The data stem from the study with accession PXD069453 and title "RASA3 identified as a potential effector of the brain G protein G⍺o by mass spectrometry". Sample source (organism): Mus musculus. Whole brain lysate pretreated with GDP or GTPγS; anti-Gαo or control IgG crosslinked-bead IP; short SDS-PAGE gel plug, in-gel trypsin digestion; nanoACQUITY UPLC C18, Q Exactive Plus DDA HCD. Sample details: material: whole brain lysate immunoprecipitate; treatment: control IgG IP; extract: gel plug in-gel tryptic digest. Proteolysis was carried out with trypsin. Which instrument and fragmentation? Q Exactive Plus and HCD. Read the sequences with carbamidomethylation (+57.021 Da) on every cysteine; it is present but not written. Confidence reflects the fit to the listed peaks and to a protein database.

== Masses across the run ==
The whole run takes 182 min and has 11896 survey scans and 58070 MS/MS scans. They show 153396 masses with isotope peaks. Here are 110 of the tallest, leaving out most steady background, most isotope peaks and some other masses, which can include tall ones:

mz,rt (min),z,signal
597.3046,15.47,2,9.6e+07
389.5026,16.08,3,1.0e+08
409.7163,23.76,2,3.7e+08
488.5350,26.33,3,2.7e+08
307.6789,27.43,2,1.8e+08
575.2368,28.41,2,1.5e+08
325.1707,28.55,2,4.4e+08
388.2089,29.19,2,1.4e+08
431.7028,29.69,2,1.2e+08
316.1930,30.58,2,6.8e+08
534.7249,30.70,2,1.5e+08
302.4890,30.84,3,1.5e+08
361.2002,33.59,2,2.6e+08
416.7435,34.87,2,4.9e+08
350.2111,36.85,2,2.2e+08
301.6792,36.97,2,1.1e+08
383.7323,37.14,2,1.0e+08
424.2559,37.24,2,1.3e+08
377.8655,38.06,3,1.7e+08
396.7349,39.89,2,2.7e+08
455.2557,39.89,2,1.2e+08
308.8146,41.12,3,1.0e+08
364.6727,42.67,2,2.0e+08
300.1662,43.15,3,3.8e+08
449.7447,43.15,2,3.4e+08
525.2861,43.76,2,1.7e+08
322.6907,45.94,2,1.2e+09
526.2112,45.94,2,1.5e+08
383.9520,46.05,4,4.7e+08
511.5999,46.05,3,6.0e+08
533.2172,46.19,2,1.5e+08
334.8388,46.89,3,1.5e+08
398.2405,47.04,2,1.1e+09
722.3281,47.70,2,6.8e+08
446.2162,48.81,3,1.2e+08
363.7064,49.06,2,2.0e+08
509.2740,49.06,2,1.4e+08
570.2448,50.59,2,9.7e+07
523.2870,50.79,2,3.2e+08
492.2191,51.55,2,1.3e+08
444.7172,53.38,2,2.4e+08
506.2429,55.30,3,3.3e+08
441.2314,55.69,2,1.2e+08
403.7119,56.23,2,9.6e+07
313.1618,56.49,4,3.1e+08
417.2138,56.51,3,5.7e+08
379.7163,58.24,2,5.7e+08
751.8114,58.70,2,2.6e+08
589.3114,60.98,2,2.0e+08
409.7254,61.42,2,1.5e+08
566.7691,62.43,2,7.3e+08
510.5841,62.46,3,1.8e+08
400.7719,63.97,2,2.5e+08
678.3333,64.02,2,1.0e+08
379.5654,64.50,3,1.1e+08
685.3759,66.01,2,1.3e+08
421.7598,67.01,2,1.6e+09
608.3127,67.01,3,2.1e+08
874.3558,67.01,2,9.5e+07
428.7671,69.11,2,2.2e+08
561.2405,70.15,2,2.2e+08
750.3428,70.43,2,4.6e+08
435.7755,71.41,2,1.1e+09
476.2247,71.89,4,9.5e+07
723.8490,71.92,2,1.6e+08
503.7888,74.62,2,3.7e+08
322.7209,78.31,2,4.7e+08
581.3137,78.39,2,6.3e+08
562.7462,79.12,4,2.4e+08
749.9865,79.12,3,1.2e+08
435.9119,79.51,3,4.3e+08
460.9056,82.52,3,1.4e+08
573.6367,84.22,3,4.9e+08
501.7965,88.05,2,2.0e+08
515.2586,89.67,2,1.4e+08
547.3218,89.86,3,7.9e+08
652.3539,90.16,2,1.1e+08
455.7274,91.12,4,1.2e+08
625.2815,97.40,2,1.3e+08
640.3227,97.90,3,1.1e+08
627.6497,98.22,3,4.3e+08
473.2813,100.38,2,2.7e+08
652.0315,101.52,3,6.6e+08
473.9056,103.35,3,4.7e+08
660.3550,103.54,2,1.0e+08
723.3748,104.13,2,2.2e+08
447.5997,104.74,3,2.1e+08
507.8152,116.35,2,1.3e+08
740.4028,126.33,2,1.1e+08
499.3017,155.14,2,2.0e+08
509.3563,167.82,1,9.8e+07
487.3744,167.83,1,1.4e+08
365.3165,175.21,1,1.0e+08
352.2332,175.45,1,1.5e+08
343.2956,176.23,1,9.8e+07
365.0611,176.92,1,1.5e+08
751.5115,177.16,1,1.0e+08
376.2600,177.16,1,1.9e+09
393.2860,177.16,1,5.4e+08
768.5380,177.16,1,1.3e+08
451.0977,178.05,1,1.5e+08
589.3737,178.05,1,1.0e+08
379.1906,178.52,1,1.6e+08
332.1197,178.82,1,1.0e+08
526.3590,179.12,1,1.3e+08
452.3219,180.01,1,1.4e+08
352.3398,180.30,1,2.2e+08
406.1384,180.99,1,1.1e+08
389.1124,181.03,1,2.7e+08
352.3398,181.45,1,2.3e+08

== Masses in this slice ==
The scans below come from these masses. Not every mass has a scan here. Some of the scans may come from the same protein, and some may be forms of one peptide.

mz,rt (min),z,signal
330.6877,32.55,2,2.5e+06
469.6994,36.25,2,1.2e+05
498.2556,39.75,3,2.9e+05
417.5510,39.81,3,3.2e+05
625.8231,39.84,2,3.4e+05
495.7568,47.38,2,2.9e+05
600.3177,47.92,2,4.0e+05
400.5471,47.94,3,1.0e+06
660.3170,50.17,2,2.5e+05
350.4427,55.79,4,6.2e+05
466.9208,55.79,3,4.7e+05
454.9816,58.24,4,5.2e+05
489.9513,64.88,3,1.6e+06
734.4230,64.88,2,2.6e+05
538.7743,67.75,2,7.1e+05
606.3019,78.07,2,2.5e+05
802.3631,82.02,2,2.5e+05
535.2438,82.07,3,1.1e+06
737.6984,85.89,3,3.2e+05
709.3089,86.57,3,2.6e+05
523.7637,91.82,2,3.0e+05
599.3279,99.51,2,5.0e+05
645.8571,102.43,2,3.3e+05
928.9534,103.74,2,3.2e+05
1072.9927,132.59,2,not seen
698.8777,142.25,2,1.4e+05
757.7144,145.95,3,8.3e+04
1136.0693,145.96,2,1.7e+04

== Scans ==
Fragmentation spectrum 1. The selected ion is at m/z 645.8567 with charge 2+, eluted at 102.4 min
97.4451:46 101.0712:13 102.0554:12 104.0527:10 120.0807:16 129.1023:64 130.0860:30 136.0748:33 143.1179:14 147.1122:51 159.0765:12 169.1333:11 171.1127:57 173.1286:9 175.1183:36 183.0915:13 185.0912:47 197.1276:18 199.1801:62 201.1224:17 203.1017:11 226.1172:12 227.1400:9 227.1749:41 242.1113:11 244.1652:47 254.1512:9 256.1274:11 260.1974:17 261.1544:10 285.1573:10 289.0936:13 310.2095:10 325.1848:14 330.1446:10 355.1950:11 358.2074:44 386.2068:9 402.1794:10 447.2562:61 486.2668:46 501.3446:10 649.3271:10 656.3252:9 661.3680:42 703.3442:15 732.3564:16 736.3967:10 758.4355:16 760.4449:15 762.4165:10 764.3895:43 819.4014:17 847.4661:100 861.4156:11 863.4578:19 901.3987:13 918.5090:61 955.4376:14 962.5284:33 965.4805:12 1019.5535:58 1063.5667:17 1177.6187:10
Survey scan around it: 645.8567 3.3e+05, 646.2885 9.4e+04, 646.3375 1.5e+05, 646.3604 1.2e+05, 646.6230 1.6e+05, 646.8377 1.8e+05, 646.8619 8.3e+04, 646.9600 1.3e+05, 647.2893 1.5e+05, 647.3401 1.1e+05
Candidates, best first:
  LGTTASVCQLLK (confidence 99%)
Ions assigned:
- 101.07: imm. Q
- 129.10: y1-H2O
- 130.09: y1-NH3
- 143.12: a2
- 147.11: y1
- 171.11: b2
- 244.17: a3
- 254.15: b3-H2O
- 260.20: y2
- 355.20: b4-H2O
- 402.18: int(CQL)
- 501.34: y4
- 661.37: y5
- 760.44: y6
- 847.47: y7
- 901.40: b9-NH3
- 918.51: y8
- 1019.55: y9
- 1177.62: y11

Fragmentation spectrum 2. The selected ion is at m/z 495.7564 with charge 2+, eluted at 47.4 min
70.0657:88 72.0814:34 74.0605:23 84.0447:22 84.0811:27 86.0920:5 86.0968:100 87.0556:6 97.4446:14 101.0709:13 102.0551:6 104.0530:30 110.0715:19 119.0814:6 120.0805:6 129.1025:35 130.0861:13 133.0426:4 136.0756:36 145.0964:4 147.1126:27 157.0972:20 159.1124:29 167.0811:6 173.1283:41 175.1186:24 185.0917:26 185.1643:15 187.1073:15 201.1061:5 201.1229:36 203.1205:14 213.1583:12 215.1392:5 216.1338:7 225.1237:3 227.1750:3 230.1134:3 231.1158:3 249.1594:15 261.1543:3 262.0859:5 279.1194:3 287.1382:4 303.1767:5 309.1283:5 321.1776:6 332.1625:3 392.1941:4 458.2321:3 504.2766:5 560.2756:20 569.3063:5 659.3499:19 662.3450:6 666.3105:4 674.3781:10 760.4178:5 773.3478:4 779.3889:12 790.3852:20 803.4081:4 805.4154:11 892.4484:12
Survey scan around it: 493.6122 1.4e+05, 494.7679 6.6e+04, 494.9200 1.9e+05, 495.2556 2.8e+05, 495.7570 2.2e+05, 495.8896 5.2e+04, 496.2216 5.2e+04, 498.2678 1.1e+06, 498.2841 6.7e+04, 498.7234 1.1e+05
Candidates, best first:
  SLMVQEQR (confidence 99%)
Ions assigned:
- 72.08: imm. V
- 84.04: imm. E-H2O
- 86.10: imm. L/I
- 101.07: imm. Q
- 102.06: imm. E
- 104.05: imm. M
- 173.13: a2
- 175.12: y1
- 201.12: b2
- 303.18: y2
- 332.16: b3
- 560.28: y4
- 659.35: y5
- 790.39: y6

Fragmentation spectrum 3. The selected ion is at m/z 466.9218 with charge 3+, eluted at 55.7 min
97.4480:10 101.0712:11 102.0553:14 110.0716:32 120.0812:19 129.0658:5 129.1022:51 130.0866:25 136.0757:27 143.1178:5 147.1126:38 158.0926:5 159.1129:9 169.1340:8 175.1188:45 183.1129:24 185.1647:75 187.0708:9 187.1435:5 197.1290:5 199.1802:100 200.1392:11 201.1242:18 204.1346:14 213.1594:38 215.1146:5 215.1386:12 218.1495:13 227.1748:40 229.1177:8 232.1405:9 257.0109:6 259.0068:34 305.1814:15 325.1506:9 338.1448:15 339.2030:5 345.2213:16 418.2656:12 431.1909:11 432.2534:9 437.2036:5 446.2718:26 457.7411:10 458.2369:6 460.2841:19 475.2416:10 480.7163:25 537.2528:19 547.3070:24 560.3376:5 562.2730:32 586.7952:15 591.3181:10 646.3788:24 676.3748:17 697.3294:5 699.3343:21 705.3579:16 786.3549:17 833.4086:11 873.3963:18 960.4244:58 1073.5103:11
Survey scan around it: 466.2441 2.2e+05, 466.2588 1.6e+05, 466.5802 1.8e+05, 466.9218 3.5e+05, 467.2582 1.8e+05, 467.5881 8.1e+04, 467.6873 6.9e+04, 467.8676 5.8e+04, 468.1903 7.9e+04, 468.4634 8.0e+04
Candidates, best first:
  IIVLSSSHSYHR (confidence 99%)
Ions assigned:
- 110.07: imm. H
- 136.08: imm. Y
- 158.09: y1-NH3
- 175.12: y1
- 199.18: a2
- 227.17: b2
- 437.20: y7²⁺
- 475.24: y3
- 480.72: y8²⁺
- 537.25: y9²⁺
- 562.27: y4
- 586.80: y10²⁺
- 699.33: y5
- 786.35: y6
- 873.40: y7
- 960.42: y8
- 1073.51: y9

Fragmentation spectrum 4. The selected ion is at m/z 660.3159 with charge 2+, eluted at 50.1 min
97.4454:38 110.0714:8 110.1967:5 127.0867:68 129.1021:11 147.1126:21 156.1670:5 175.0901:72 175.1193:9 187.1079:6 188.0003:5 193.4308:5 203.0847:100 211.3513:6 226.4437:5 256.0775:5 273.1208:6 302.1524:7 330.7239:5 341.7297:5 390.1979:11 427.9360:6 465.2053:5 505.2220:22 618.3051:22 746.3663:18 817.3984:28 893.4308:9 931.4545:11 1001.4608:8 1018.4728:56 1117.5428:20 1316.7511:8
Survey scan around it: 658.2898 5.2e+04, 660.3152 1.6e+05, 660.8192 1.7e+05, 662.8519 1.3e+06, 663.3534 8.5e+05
Candidates, best first:
  AMVSNAQLDNEK (confidence 99%)
Ions assigned:
- 129.10: y1-H2O
- 147.11: y1
- 175.09: a2
- 187.11: int(VS)
- 203.08: b2
- 273.12: int(SNA)
- 302.15: b3
- 390.20: y3
- 505.22: y4
- 618.31: y5
- 746.37: y6
- 817.40: y7
- 931.45: y8
- 1001.46: y9-NH3
- 1018.47: y9
- 1117.54: y10

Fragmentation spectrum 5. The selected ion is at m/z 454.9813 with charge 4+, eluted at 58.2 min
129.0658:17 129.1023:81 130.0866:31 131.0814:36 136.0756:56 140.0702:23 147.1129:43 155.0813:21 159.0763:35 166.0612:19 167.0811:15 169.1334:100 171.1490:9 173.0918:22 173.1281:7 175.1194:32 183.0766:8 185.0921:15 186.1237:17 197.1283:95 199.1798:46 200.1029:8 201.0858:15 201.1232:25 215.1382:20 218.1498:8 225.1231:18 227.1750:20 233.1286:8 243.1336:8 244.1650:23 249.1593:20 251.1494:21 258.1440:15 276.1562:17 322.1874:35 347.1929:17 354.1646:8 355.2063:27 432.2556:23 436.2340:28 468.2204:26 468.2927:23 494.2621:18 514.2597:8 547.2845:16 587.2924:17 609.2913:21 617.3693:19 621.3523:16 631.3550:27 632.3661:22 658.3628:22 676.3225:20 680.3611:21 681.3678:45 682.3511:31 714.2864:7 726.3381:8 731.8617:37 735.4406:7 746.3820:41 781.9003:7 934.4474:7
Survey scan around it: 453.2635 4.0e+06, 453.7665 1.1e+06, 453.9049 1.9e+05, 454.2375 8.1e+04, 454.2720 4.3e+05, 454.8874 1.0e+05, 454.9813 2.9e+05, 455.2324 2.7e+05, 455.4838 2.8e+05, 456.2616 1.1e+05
Candidates, best first:
  ASPVVEERPDKDFAEK (confidence 90%)
Ions assigned:
- 129.10: y1-H2O
- 130.09: y1-NH3
- 131.08: a2
- 147.11: y1
- 159.08: b2
- 258.14: y2-H2O
- 276.16: y2
- 347.19: y3
- 494.26: y4
- 609.29: y5
- 731.86: y12²⁺

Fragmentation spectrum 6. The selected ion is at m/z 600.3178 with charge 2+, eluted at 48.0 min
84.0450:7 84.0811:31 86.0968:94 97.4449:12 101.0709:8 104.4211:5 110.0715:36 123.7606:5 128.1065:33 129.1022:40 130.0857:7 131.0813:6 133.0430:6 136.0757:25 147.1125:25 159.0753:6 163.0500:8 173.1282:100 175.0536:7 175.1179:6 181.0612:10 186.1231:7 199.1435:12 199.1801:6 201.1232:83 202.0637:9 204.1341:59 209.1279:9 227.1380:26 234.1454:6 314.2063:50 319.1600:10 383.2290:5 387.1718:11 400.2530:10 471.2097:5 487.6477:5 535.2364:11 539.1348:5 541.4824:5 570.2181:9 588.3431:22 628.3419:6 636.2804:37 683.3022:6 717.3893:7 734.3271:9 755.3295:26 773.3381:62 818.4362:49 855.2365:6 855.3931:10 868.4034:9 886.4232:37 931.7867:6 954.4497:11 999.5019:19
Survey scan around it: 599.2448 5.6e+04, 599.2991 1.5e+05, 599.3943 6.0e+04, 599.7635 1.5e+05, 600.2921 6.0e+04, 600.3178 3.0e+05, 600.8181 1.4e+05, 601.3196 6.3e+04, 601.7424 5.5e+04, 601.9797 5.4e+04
Candidates, best first:
  SIIIHTSEDGK (confidence 99%)
Ions assigned:
- 84.05: imm. E-H2O
- 84.08: imm. K-NH3
- 86.10: imm. L/I
- 110.07: imm. H
- 129.10: y1-H2O
- 130.09: y1-NH3
- 147.11: y1
- 173.13: a2
- 186.12: y2-H2O
- 201.12: b2
- 204.13: y2
- 314.21: b3
- 319.16: y3
- 387.17: y7²⁺
- 535.24: y5
- 636.28: y6
- 755.33: y7-H2O
- 773.34: y7
- 868.40: y8-H2O
- 886.42: y8
- 999.50: y9

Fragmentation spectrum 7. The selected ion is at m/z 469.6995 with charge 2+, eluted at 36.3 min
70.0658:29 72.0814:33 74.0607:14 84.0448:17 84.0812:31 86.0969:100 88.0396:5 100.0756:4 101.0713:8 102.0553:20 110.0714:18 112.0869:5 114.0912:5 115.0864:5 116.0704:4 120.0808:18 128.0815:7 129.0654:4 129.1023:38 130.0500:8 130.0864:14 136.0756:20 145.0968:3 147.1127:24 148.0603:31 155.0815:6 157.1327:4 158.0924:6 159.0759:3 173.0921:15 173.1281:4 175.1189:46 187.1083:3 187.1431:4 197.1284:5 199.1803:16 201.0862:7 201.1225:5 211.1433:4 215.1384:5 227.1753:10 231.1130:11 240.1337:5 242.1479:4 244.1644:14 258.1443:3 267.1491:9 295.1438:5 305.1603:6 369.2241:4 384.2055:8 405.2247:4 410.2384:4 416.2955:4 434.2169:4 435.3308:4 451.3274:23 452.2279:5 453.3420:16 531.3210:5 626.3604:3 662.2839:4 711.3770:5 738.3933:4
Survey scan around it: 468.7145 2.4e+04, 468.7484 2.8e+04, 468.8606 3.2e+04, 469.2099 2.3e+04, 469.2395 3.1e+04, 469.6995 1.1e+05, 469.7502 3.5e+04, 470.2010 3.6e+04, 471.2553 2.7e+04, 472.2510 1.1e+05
Candidates, best first:
  EFEECPK (confidence 90%)
Ions assigned:
- 70.07: imm. P
- 84.04: imm. E-H2O
- 84.08: imm. K-NH3
- 102.06: a1
- 120.08: imm. F
- 129.10: y1-H2O
- 130.09: y1-NH3
- 147.11: y1
- 244.16: y2
- 662.28: y5

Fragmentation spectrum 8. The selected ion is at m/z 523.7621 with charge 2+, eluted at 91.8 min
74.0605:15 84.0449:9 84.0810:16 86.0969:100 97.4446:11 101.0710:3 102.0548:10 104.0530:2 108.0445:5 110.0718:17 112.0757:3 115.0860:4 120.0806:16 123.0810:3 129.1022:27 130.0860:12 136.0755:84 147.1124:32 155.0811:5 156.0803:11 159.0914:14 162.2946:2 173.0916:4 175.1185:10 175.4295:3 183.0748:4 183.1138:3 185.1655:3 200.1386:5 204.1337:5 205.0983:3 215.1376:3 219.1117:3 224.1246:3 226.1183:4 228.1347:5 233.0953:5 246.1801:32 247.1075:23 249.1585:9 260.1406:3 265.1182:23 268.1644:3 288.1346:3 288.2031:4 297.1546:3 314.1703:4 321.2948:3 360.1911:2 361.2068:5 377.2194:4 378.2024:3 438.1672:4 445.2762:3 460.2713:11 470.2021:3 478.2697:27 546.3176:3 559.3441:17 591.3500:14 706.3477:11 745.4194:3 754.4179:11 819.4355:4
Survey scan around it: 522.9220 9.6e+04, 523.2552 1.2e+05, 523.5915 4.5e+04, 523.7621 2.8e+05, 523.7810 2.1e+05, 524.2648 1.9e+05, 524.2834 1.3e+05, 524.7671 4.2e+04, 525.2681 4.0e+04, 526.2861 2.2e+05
Candidates, best first:
  EYYITMVK (confidence 90%)
Ions assigned:
- 74.06: imm. T
- 84.04: imm. E-H2O
- 84.08: imm. K-NH3
- 86.10: imm. L/I
- 102.05: a1
- 104.05: imm. M
- 129.10: y1-H2O
- 130.09: y1-NH3
- 136.08: imm. Y
- 147.11: y1
- 205.10: int(TM-CO)
- 215.14: int(IT)
- 233.10: int(TM)
- 246.18: y2
- 265.12: a2
- 360.19: y3-NH3
- 377.22: y3
- 378.20: int(YIT)
- 438.17: b3-H2O
- 478.27: y4
- 591.35: y5
- 754.42: y6

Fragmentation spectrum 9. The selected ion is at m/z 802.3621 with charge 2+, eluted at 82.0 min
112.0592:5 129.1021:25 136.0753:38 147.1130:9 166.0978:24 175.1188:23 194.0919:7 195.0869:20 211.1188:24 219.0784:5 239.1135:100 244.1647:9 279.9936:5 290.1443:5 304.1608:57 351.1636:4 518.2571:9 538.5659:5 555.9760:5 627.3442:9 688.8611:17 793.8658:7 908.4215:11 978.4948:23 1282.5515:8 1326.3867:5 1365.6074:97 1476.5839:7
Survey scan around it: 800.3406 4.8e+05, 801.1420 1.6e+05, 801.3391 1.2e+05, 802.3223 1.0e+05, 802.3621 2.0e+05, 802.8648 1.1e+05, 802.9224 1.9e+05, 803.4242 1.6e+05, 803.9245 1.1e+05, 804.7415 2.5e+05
Candidates, best first:
  HTPSCLFQDVDER (confidence 90%)
Ions assigned:
- 175.12: y1
- 211.12: a2
- 239.11: b2
- 304.16: y2
- 518.26: y4
- 1282.55: b11-H2O
- 1365.61: y11

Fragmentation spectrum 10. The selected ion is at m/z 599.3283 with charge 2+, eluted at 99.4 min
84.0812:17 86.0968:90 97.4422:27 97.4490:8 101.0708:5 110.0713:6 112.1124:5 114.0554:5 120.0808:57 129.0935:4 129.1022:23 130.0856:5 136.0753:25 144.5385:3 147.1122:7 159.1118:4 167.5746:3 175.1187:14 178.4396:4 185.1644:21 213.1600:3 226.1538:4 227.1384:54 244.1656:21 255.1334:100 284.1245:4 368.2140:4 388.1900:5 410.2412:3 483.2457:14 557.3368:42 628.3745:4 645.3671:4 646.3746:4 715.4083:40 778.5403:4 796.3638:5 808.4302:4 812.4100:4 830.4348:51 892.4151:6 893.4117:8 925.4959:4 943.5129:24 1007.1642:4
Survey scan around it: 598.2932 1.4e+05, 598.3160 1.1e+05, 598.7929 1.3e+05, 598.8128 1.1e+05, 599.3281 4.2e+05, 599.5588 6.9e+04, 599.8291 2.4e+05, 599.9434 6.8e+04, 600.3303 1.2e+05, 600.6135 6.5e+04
Candidates, best first:
  [Delta:H(2)C(2)]-LDIDSAPITAR (confidence 85%)
Ions assigned:
- 86.10: imm. L/I
- 112.11: a1
- 175.12: y1
- 227.14: a2
- 255.13: b2
- 368.21: b3
- 483.25: b4
- 557.34: y5
- 628.37: y6
- 715.41: y7
- 812.41: y8-H2O
- 830.43: y8
- 925.50: y9-H2O
- 943.51: y9

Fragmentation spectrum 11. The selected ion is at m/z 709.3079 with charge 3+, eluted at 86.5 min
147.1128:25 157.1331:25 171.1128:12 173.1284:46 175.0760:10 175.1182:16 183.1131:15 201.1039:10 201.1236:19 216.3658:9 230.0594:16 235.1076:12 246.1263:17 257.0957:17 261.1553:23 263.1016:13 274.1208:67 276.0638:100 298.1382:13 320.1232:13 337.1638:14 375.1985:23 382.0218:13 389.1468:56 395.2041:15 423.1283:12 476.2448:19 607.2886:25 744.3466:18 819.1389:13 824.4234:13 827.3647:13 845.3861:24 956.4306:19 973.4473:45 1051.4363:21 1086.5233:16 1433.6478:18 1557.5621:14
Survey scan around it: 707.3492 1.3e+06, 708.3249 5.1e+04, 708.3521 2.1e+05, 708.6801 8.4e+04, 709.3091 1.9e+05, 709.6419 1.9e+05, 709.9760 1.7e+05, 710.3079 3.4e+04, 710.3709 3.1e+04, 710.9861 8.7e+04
Candidates, best first:
  ICDFGTACDIQTHMTNNK (confidence 99%)
Ions assigned:
- 147.11: y1
- 235.11: int(DF-CO)
- 246.13: a2
- 261.16: y2
- 263.10: int(DF)
- 274.12: b2
- 276.06: int(CD)
- 320.12: int(DFG)
- 375.20: y3
- 389.15: b3
- 476.24: y4
- 607.29: y5
- 744.35: y6
- 845.39: y7
- 956.43: y8-NH3
- 973.45: y8
- 1086.52: y9

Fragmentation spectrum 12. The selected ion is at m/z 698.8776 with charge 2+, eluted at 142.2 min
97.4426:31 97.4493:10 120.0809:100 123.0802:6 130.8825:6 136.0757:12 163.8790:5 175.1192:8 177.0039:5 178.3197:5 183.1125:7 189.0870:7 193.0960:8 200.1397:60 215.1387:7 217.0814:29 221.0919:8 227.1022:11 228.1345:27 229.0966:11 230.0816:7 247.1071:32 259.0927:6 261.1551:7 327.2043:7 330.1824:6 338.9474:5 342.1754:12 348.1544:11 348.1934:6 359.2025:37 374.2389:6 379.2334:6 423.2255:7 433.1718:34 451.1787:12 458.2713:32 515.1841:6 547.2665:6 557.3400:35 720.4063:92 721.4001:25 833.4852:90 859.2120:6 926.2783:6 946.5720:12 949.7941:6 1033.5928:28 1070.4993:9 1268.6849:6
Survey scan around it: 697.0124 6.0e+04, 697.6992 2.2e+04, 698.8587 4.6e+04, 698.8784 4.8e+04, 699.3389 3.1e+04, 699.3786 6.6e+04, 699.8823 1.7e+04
Candidates, best first:
  TDFSILYVVPSR (confidence 99%)
Ions assigned:
- 120.08: imm. F
- 136.08: imm. Y
- 175.12: y1
- 189.09: a2
- 217.08: b2
- 330.18: int(FSI-H2O)
- 342.18: y3-NH3
- 348.19: int(FSI)
- 359.20: y3
- 433.17: b4-H2O
- 451.18: b4
- 458.27: y4
- 557.34: y5
- 720.41: y6
- 833.49: y7
- 946.57: y8
- 1033.59: y9

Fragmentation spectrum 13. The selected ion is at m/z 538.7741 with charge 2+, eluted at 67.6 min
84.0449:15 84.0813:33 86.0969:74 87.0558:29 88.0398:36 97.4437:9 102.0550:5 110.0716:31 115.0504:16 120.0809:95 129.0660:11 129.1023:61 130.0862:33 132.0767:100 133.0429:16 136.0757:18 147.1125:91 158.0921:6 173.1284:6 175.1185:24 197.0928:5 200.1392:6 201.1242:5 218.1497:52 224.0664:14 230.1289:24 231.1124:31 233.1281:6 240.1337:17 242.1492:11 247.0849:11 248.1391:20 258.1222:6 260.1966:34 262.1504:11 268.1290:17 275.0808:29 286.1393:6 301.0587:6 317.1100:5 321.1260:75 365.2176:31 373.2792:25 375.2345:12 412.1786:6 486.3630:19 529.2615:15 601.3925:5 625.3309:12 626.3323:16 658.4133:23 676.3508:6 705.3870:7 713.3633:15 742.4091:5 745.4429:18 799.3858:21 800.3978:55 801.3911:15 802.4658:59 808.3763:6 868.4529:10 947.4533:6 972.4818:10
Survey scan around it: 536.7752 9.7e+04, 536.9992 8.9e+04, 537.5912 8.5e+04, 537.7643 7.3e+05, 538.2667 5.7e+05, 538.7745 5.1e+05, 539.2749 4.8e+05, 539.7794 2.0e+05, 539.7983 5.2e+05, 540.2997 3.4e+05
Candidates, best first:
  NCGSGDILLK (confidence 99%)
Ions assigned:
- 84.08: imm. K-NH3
- 86.10: imm. L/I
- 87.06: a1
- 88.04: imm. D
- 129.10: y1-H2O
- 130.09: y1-NH3
- 133.04: imm. C(cam)
- 147.11: y1
- 247.08: a2
- 260.20: y2
- 275.08: b2
- 286.14: int(GDI)
- 317.11: int(GSGD)
- 373.28: y3
- 486.36: y4
- 601.39: y5
- 658.41: y6
- 745.44: y7
- 802.47: y8

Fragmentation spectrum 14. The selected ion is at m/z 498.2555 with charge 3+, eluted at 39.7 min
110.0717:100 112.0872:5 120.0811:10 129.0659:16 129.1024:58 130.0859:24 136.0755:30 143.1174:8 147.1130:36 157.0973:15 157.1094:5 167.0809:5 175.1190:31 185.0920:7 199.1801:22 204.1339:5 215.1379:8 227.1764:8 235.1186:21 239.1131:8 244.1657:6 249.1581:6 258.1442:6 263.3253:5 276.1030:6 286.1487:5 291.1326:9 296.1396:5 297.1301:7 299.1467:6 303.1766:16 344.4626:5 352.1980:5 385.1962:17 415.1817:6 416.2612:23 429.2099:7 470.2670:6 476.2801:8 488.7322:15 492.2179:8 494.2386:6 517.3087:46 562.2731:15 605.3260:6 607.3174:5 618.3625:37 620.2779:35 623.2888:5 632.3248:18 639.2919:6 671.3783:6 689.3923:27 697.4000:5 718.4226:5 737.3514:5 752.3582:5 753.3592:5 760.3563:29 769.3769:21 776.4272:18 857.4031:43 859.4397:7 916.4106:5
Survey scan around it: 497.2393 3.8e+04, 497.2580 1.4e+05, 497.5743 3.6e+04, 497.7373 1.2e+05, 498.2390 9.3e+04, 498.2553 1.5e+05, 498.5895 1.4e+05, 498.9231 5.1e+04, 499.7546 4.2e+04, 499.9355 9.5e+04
Candidates, best first:
  AGPHEQPSATTLQR (confidence 99%)
Ions assigned:
- 110.07: imm. H
- 112.09: imm. R-NH3
- 129.07: b2
- 157.10: int(PS-CO)
- 157.11: y1-H2O
- 167.08: int(PS-H2O)
- 175.12: y1
- 185.09: int(PS)
- 215.14: int(TL)
- 235.12: int(PH)
- 286.15: y2-NH3
- 303.18: y2
- 416.26: y3
- 488.73: b10²⁺
- 492.22: b5
- 517.31: y4
- 618.36: y5
- 620.28: b6
- 671.38: y6-H2O
- 689.39: y6
- 776.43: y7

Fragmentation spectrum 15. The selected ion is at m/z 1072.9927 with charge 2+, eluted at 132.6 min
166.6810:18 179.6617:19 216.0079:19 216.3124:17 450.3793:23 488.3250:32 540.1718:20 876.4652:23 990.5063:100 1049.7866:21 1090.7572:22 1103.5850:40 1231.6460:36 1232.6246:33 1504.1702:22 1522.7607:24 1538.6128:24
Candidates, best first:
  ETSGCSYQQINCLDSILR with an M+1 precursor (confidence 90%)
Ions assigned:
- 488.33: y4
- 876.47: y7
- 990.51: y8
- 1103.59: y9
- 1231.65: y10
- 1522.76: y12

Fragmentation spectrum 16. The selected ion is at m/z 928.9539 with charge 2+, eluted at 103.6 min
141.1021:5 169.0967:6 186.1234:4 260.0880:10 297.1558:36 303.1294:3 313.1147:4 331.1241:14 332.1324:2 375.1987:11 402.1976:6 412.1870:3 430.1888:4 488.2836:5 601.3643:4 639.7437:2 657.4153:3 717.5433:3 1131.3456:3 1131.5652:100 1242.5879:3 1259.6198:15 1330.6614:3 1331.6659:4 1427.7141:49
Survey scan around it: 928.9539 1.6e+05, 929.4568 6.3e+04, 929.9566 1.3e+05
Candidates, best first:
  VSDGAPAQPCCLLIAER (confidence 90%)
Ions assigned:
- 169.10: b2-H2O
- 260.09: int(SDG)
- 297.16: int(PAQ)
- 331.12: int(SDGA)
- 375.20: y3
- 402.20: a5
- 412.19: b5-H2O
- 430.19: b5
- 488.28: y4
- 601.36: y5
- 1131.57: y9
- 1242.59: y10-NH3
- 1259.62: y10
- 1330.66: y11
- 1331.67: y11 13C
- 1427.71: y12

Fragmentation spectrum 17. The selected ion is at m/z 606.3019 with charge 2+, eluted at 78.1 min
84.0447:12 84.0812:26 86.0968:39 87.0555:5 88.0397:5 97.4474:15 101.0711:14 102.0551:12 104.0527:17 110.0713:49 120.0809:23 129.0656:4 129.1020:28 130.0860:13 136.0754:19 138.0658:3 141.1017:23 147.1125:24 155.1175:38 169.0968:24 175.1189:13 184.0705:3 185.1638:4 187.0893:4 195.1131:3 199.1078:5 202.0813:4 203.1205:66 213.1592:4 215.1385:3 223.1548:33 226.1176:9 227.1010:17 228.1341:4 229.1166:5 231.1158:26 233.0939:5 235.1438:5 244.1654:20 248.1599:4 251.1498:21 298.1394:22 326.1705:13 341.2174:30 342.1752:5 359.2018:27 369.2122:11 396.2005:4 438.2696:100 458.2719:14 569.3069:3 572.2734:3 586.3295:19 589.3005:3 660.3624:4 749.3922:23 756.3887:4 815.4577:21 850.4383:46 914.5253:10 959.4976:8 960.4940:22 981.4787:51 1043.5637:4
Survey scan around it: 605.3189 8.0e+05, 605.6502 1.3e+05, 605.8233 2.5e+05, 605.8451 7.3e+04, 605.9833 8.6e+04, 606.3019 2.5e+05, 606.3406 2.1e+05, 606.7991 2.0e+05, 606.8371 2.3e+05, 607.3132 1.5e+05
Candidates, best first:
  VMMTYQVPSR (confidence 99%)
Ions assigned:
- 84.04: imm. Q-NH3
- 101.07: imm. Q
- 104.05: imm. M
- 136.08: imm. Y
- 175.12: y1
- 203.12: a2
- 231.12: b2
- 342.18: y3-NH3
- 359.20: y3
- 458.27: y4
- 569.31: y5-NH3
- 586.33: y5
- 749.39: y6
- 850.44: y7
- 981.48: y8

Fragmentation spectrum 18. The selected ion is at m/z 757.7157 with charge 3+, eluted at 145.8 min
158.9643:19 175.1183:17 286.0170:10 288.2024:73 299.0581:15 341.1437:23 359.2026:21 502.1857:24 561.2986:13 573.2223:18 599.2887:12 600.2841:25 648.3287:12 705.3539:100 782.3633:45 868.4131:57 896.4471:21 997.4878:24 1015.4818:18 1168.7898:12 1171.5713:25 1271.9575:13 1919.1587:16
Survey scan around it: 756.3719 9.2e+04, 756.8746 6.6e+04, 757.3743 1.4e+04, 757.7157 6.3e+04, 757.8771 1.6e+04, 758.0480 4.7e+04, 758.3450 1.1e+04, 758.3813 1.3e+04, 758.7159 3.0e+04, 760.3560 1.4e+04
Candidates, best first:
  FSELLAPQDVGVFYGSTTPSR (confidence 90%)
Ions assigned:
- 175.12: y1
- 341.14: int(PQD)
- 359.20: y3
- 561.30: y5
- 648.33: y6
- 705.35: y7
- 868.41: y8
- 1015.48: y9
- 1171.57: y11

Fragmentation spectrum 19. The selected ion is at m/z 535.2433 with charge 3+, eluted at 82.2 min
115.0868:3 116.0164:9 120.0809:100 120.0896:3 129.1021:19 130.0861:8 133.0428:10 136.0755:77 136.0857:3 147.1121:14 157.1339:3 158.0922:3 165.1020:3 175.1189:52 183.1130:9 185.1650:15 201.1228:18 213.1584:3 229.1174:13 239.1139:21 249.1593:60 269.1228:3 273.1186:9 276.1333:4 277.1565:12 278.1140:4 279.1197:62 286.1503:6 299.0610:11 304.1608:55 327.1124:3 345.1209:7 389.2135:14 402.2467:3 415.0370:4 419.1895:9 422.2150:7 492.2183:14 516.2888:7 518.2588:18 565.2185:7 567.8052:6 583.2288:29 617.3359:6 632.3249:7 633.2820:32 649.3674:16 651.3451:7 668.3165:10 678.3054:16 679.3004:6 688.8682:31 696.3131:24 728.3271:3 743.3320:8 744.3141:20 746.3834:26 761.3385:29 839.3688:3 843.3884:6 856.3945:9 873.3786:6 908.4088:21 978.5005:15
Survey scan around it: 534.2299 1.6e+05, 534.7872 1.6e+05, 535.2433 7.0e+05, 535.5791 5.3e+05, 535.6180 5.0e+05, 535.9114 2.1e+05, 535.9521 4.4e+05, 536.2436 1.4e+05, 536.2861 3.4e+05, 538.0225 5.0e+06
The same neutral mass as scan 9, in a different charge state and at about the same time. The peaks in common include scan 9's b2, y1, y2 and y4.
Candidates, best first:
  HTPSCLFQDVDER (confidence 99%)
Ions assigned:
- 120.08: imm. F
- 133.04: imm. C(cam)
- 158.09: y1-NH3
- 175.12: y1
- 239.11: b2
- 276.13: int(FQ)
- 286.15: y2-H2O
- 304.16: y2
- 327.11: int(PSC-H2O)
- 345.12: int(PSC)
- 419.19: y3
- 518.26: y4
- 565.22: b5-H2O
- 583.23: b5
- 633.28: y5
- 668.32: a6
- 678.31: b6-H2O
- 696.31: b6
- 743.33: y6-H2O
- 744.31: y6-NH3
- 761.34: y6
- 843.39: b7
- 908.41: y7

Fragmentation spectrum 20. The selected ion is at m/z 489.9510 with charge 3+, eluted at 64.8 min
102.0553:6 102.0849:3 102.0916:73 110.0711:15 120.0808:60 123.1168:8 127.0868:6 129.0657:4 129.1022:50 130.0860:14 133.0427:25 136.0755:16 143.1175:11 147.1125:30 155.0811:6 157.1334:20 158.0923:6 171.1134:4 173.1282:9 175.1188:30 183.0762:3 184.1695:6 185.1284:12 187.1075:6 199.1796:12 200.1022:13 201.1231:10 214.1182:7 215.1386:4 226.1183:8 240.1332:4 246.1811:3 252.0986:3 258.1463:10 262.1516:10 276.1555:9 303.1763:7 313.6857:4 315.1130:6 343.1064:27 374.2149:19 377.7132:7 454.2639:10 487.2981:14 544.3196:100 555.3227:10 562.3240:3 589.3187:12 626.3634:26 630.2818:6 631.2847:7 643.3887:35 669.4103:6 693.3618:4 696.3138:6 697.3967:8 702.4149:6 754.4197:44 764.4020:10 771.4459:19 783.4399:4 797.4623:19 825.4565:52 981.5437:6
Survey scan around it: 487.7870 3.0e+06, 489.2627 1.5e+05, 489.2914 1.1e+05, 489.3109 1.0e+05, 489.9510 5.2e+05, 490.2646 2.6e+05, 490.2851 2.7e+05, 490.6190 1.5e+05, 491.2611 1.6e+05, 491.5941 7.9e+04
Candidates, best first:
  TRPTVAAGAVGLAQR (confidence 99%)
Ions assigned:
- 158.09: y1-NH3
- 175.12: y1
- 200.10: int(AAG)
- 303.18: y2
- 313.69: b6²⁺
- 374.21: y3
- 377.71: b8²⁺
- 487.30: y4
- 544.32: y5
- 555.32: b5
- 626.36: b6
- 643.39: y6
- 697.40: b7
- 754.42: b8
- 771.45: y8
- 797.46: a9
- 825.46: b9
- 981.54: b11

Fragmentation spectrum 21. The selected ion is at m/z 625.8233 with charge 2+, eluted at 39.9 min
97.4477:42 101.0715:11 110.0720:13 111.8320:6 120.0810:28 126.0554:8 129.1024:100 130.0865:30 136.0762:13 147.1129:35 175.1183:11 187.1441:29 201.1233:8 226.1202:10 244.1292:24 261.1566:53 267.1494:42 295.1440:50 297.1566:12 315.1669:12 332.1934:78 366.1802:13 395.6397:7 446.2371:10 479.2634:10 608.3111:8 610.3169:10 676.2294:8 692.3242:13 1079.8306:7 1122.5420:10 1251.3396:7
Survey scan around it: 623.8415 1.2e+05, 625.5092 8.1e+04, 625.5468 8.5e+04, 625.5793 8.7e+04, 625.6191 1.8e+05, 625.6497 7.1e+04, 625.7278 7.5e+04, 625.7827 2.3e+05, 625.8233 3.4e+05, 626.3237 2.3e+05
Candidates, best first:
  KGDEYVINGQK (confidence 90%)
Ions assigned:
- 101.07: imm. Q
- 129.10: y1-H2O
- 130.09: y1-NH3
- 136.08: imm. Y
- 147.11: y1
- 315.17: y3-NH3
- 332.19: y3
- 446.24: y4
- 692.32: b6
- 1122.54: y10

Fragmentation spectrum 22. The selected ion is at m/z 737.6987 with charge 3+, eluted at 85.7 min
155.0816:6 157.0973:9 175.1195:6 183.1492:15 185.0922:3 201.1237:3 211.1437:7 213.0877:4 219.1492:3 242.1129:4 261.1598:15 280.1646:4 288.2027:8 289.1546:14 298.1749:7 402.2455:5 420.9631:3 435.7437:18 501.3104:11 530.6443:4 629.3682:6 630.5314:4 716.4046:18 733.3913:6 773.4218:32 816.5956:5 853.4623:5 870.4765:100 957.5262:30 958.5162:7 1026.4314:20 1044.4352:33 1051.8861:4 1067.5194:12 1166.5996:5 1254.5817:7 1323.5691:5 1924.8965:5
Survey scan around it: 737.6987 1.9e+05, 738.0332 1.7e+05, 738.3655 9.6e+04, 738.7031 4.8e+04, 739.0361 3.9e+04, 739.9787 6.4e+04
Candidates, best first:
  GAQADHFTESPLSPGSQVQVR (confidence 90%)
Ions assigned:
- 155.08: int(PG)
- 157.10: int(SP-CO)
- 175.12: y1
- 183.15: int(PL-CO)
- 185.09: int(SP)
- 201.12: int(LS)
- 211.14: int(PL)
- 242.11: int(SPG)
- 280.16: int(SPL-H2O)
- 298.17: int(SPL)
- 402.25: y3
- 435.74: y8²⁺
- 501.31: y4
- 629.37: y5
- 716.40: y6
- 773.42: y7
- 853.46: y8-NH3
- 870.48: y8
- 957.53: y9
- 1026.43: b10-H2O
- 1044.44: b10
- 1254.58: b12

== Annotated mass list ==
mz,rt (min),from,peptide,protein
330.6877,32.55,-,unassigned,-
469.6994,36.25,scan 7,EFEECPK,Ahi1
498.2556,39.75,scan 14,AGPHEQPSATTLQR,Mtss2
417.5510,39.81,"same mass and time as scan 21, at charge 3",KGDEYVINGQK,Acadm
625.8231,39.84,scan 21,KGDEYVINGQK,Acadm
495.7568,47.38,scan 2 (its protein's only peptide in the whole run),SLMVQEQR,Tamalin (rests on one peptide)
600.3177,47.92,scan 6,SIIIHTSEDGK,Cnr1
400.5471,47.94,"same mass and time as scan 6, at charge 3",SIIIHTSEDGK,Cnr1
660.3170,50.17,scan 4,AMVSNAQLDNEK,Lrrfip1 (or a close relative)
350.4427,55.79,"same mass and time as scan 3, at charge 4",IIVLSSSHSYHR,Psmg2
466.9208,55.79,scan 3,IIVLSSSHSYHR,Psmg2
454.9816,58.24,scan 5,ASPVVEERPDKDFAEK,Lrrfip1 (or a close relative)
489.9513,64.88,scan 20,TRPTVAAGAVGLAQR,Acadm
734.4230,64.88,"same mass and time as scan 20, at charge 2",TRPTVAAGAVGLAQR,Acadm
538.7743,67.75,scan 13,NCGSGDILLK,Protein Njmu-R1 (Q9CYI0)
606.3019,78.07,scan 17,VMMTYQVPSR,Per1
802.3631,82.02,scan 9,HTPSCLFQDVDER,Per1
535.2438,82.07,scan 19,HTPSCLFQDVDER,Per1
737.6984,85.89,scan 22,GAQADHFTESPLSPGSQVQVR,Aarsd1
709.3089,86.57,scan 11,ICDFGTACDIQTHMTNNK,Map3k7
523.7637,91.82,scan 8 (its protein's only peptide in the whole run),EYYITMVK,Dpp10 (or a close relative) (rests on one peptide)
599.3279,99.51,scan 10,[Delta:H(2)C(2)]-LDIDSAPITAR,Pkm
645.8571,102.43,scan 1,LGTTASVCQLLK,Eml2
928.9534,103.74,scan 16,VSDGAPAQPCCLLIAER,Per1
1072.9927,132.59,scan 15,ETSGCSYQQINCLDSILR with an M+1 precursor,Per1
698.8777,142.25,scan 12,TDFSILYVVPSR,Tmeff1
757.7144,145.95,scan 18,FSELLAPQDVGVFYGSTTPSR,Per1
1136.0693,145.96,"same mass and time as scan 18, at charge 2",FSELLAPQDVGVFYGSTTPSR,Per1

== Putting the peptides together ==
- Scans 4 and 5: 2 peptides of Isoform 2 of Leucine-rich repeat flightless-interacting protein 1 (Lrrfip1, Q3UZ39-2). These scans cover residues 196-211 and 290-301 of its 628 residues. Each could also come from a close relative.
- Scans 9, 15, 16, 17, 18 and 19: 5 peptides of Period circadian protein homolog 1 (Per1, O35973). These scans cover residues 254-274, 327-343, 364-376, 619-636 and 1140-1149 of its 1291 residues.
- Scans 20 and 21: 2 peptides of Medium-chain specific acyl-CoA dehydrogenase, mitochondrial (Acadm, P45952). These scans cover residues 179-189 and 280-294 of its 421 residues.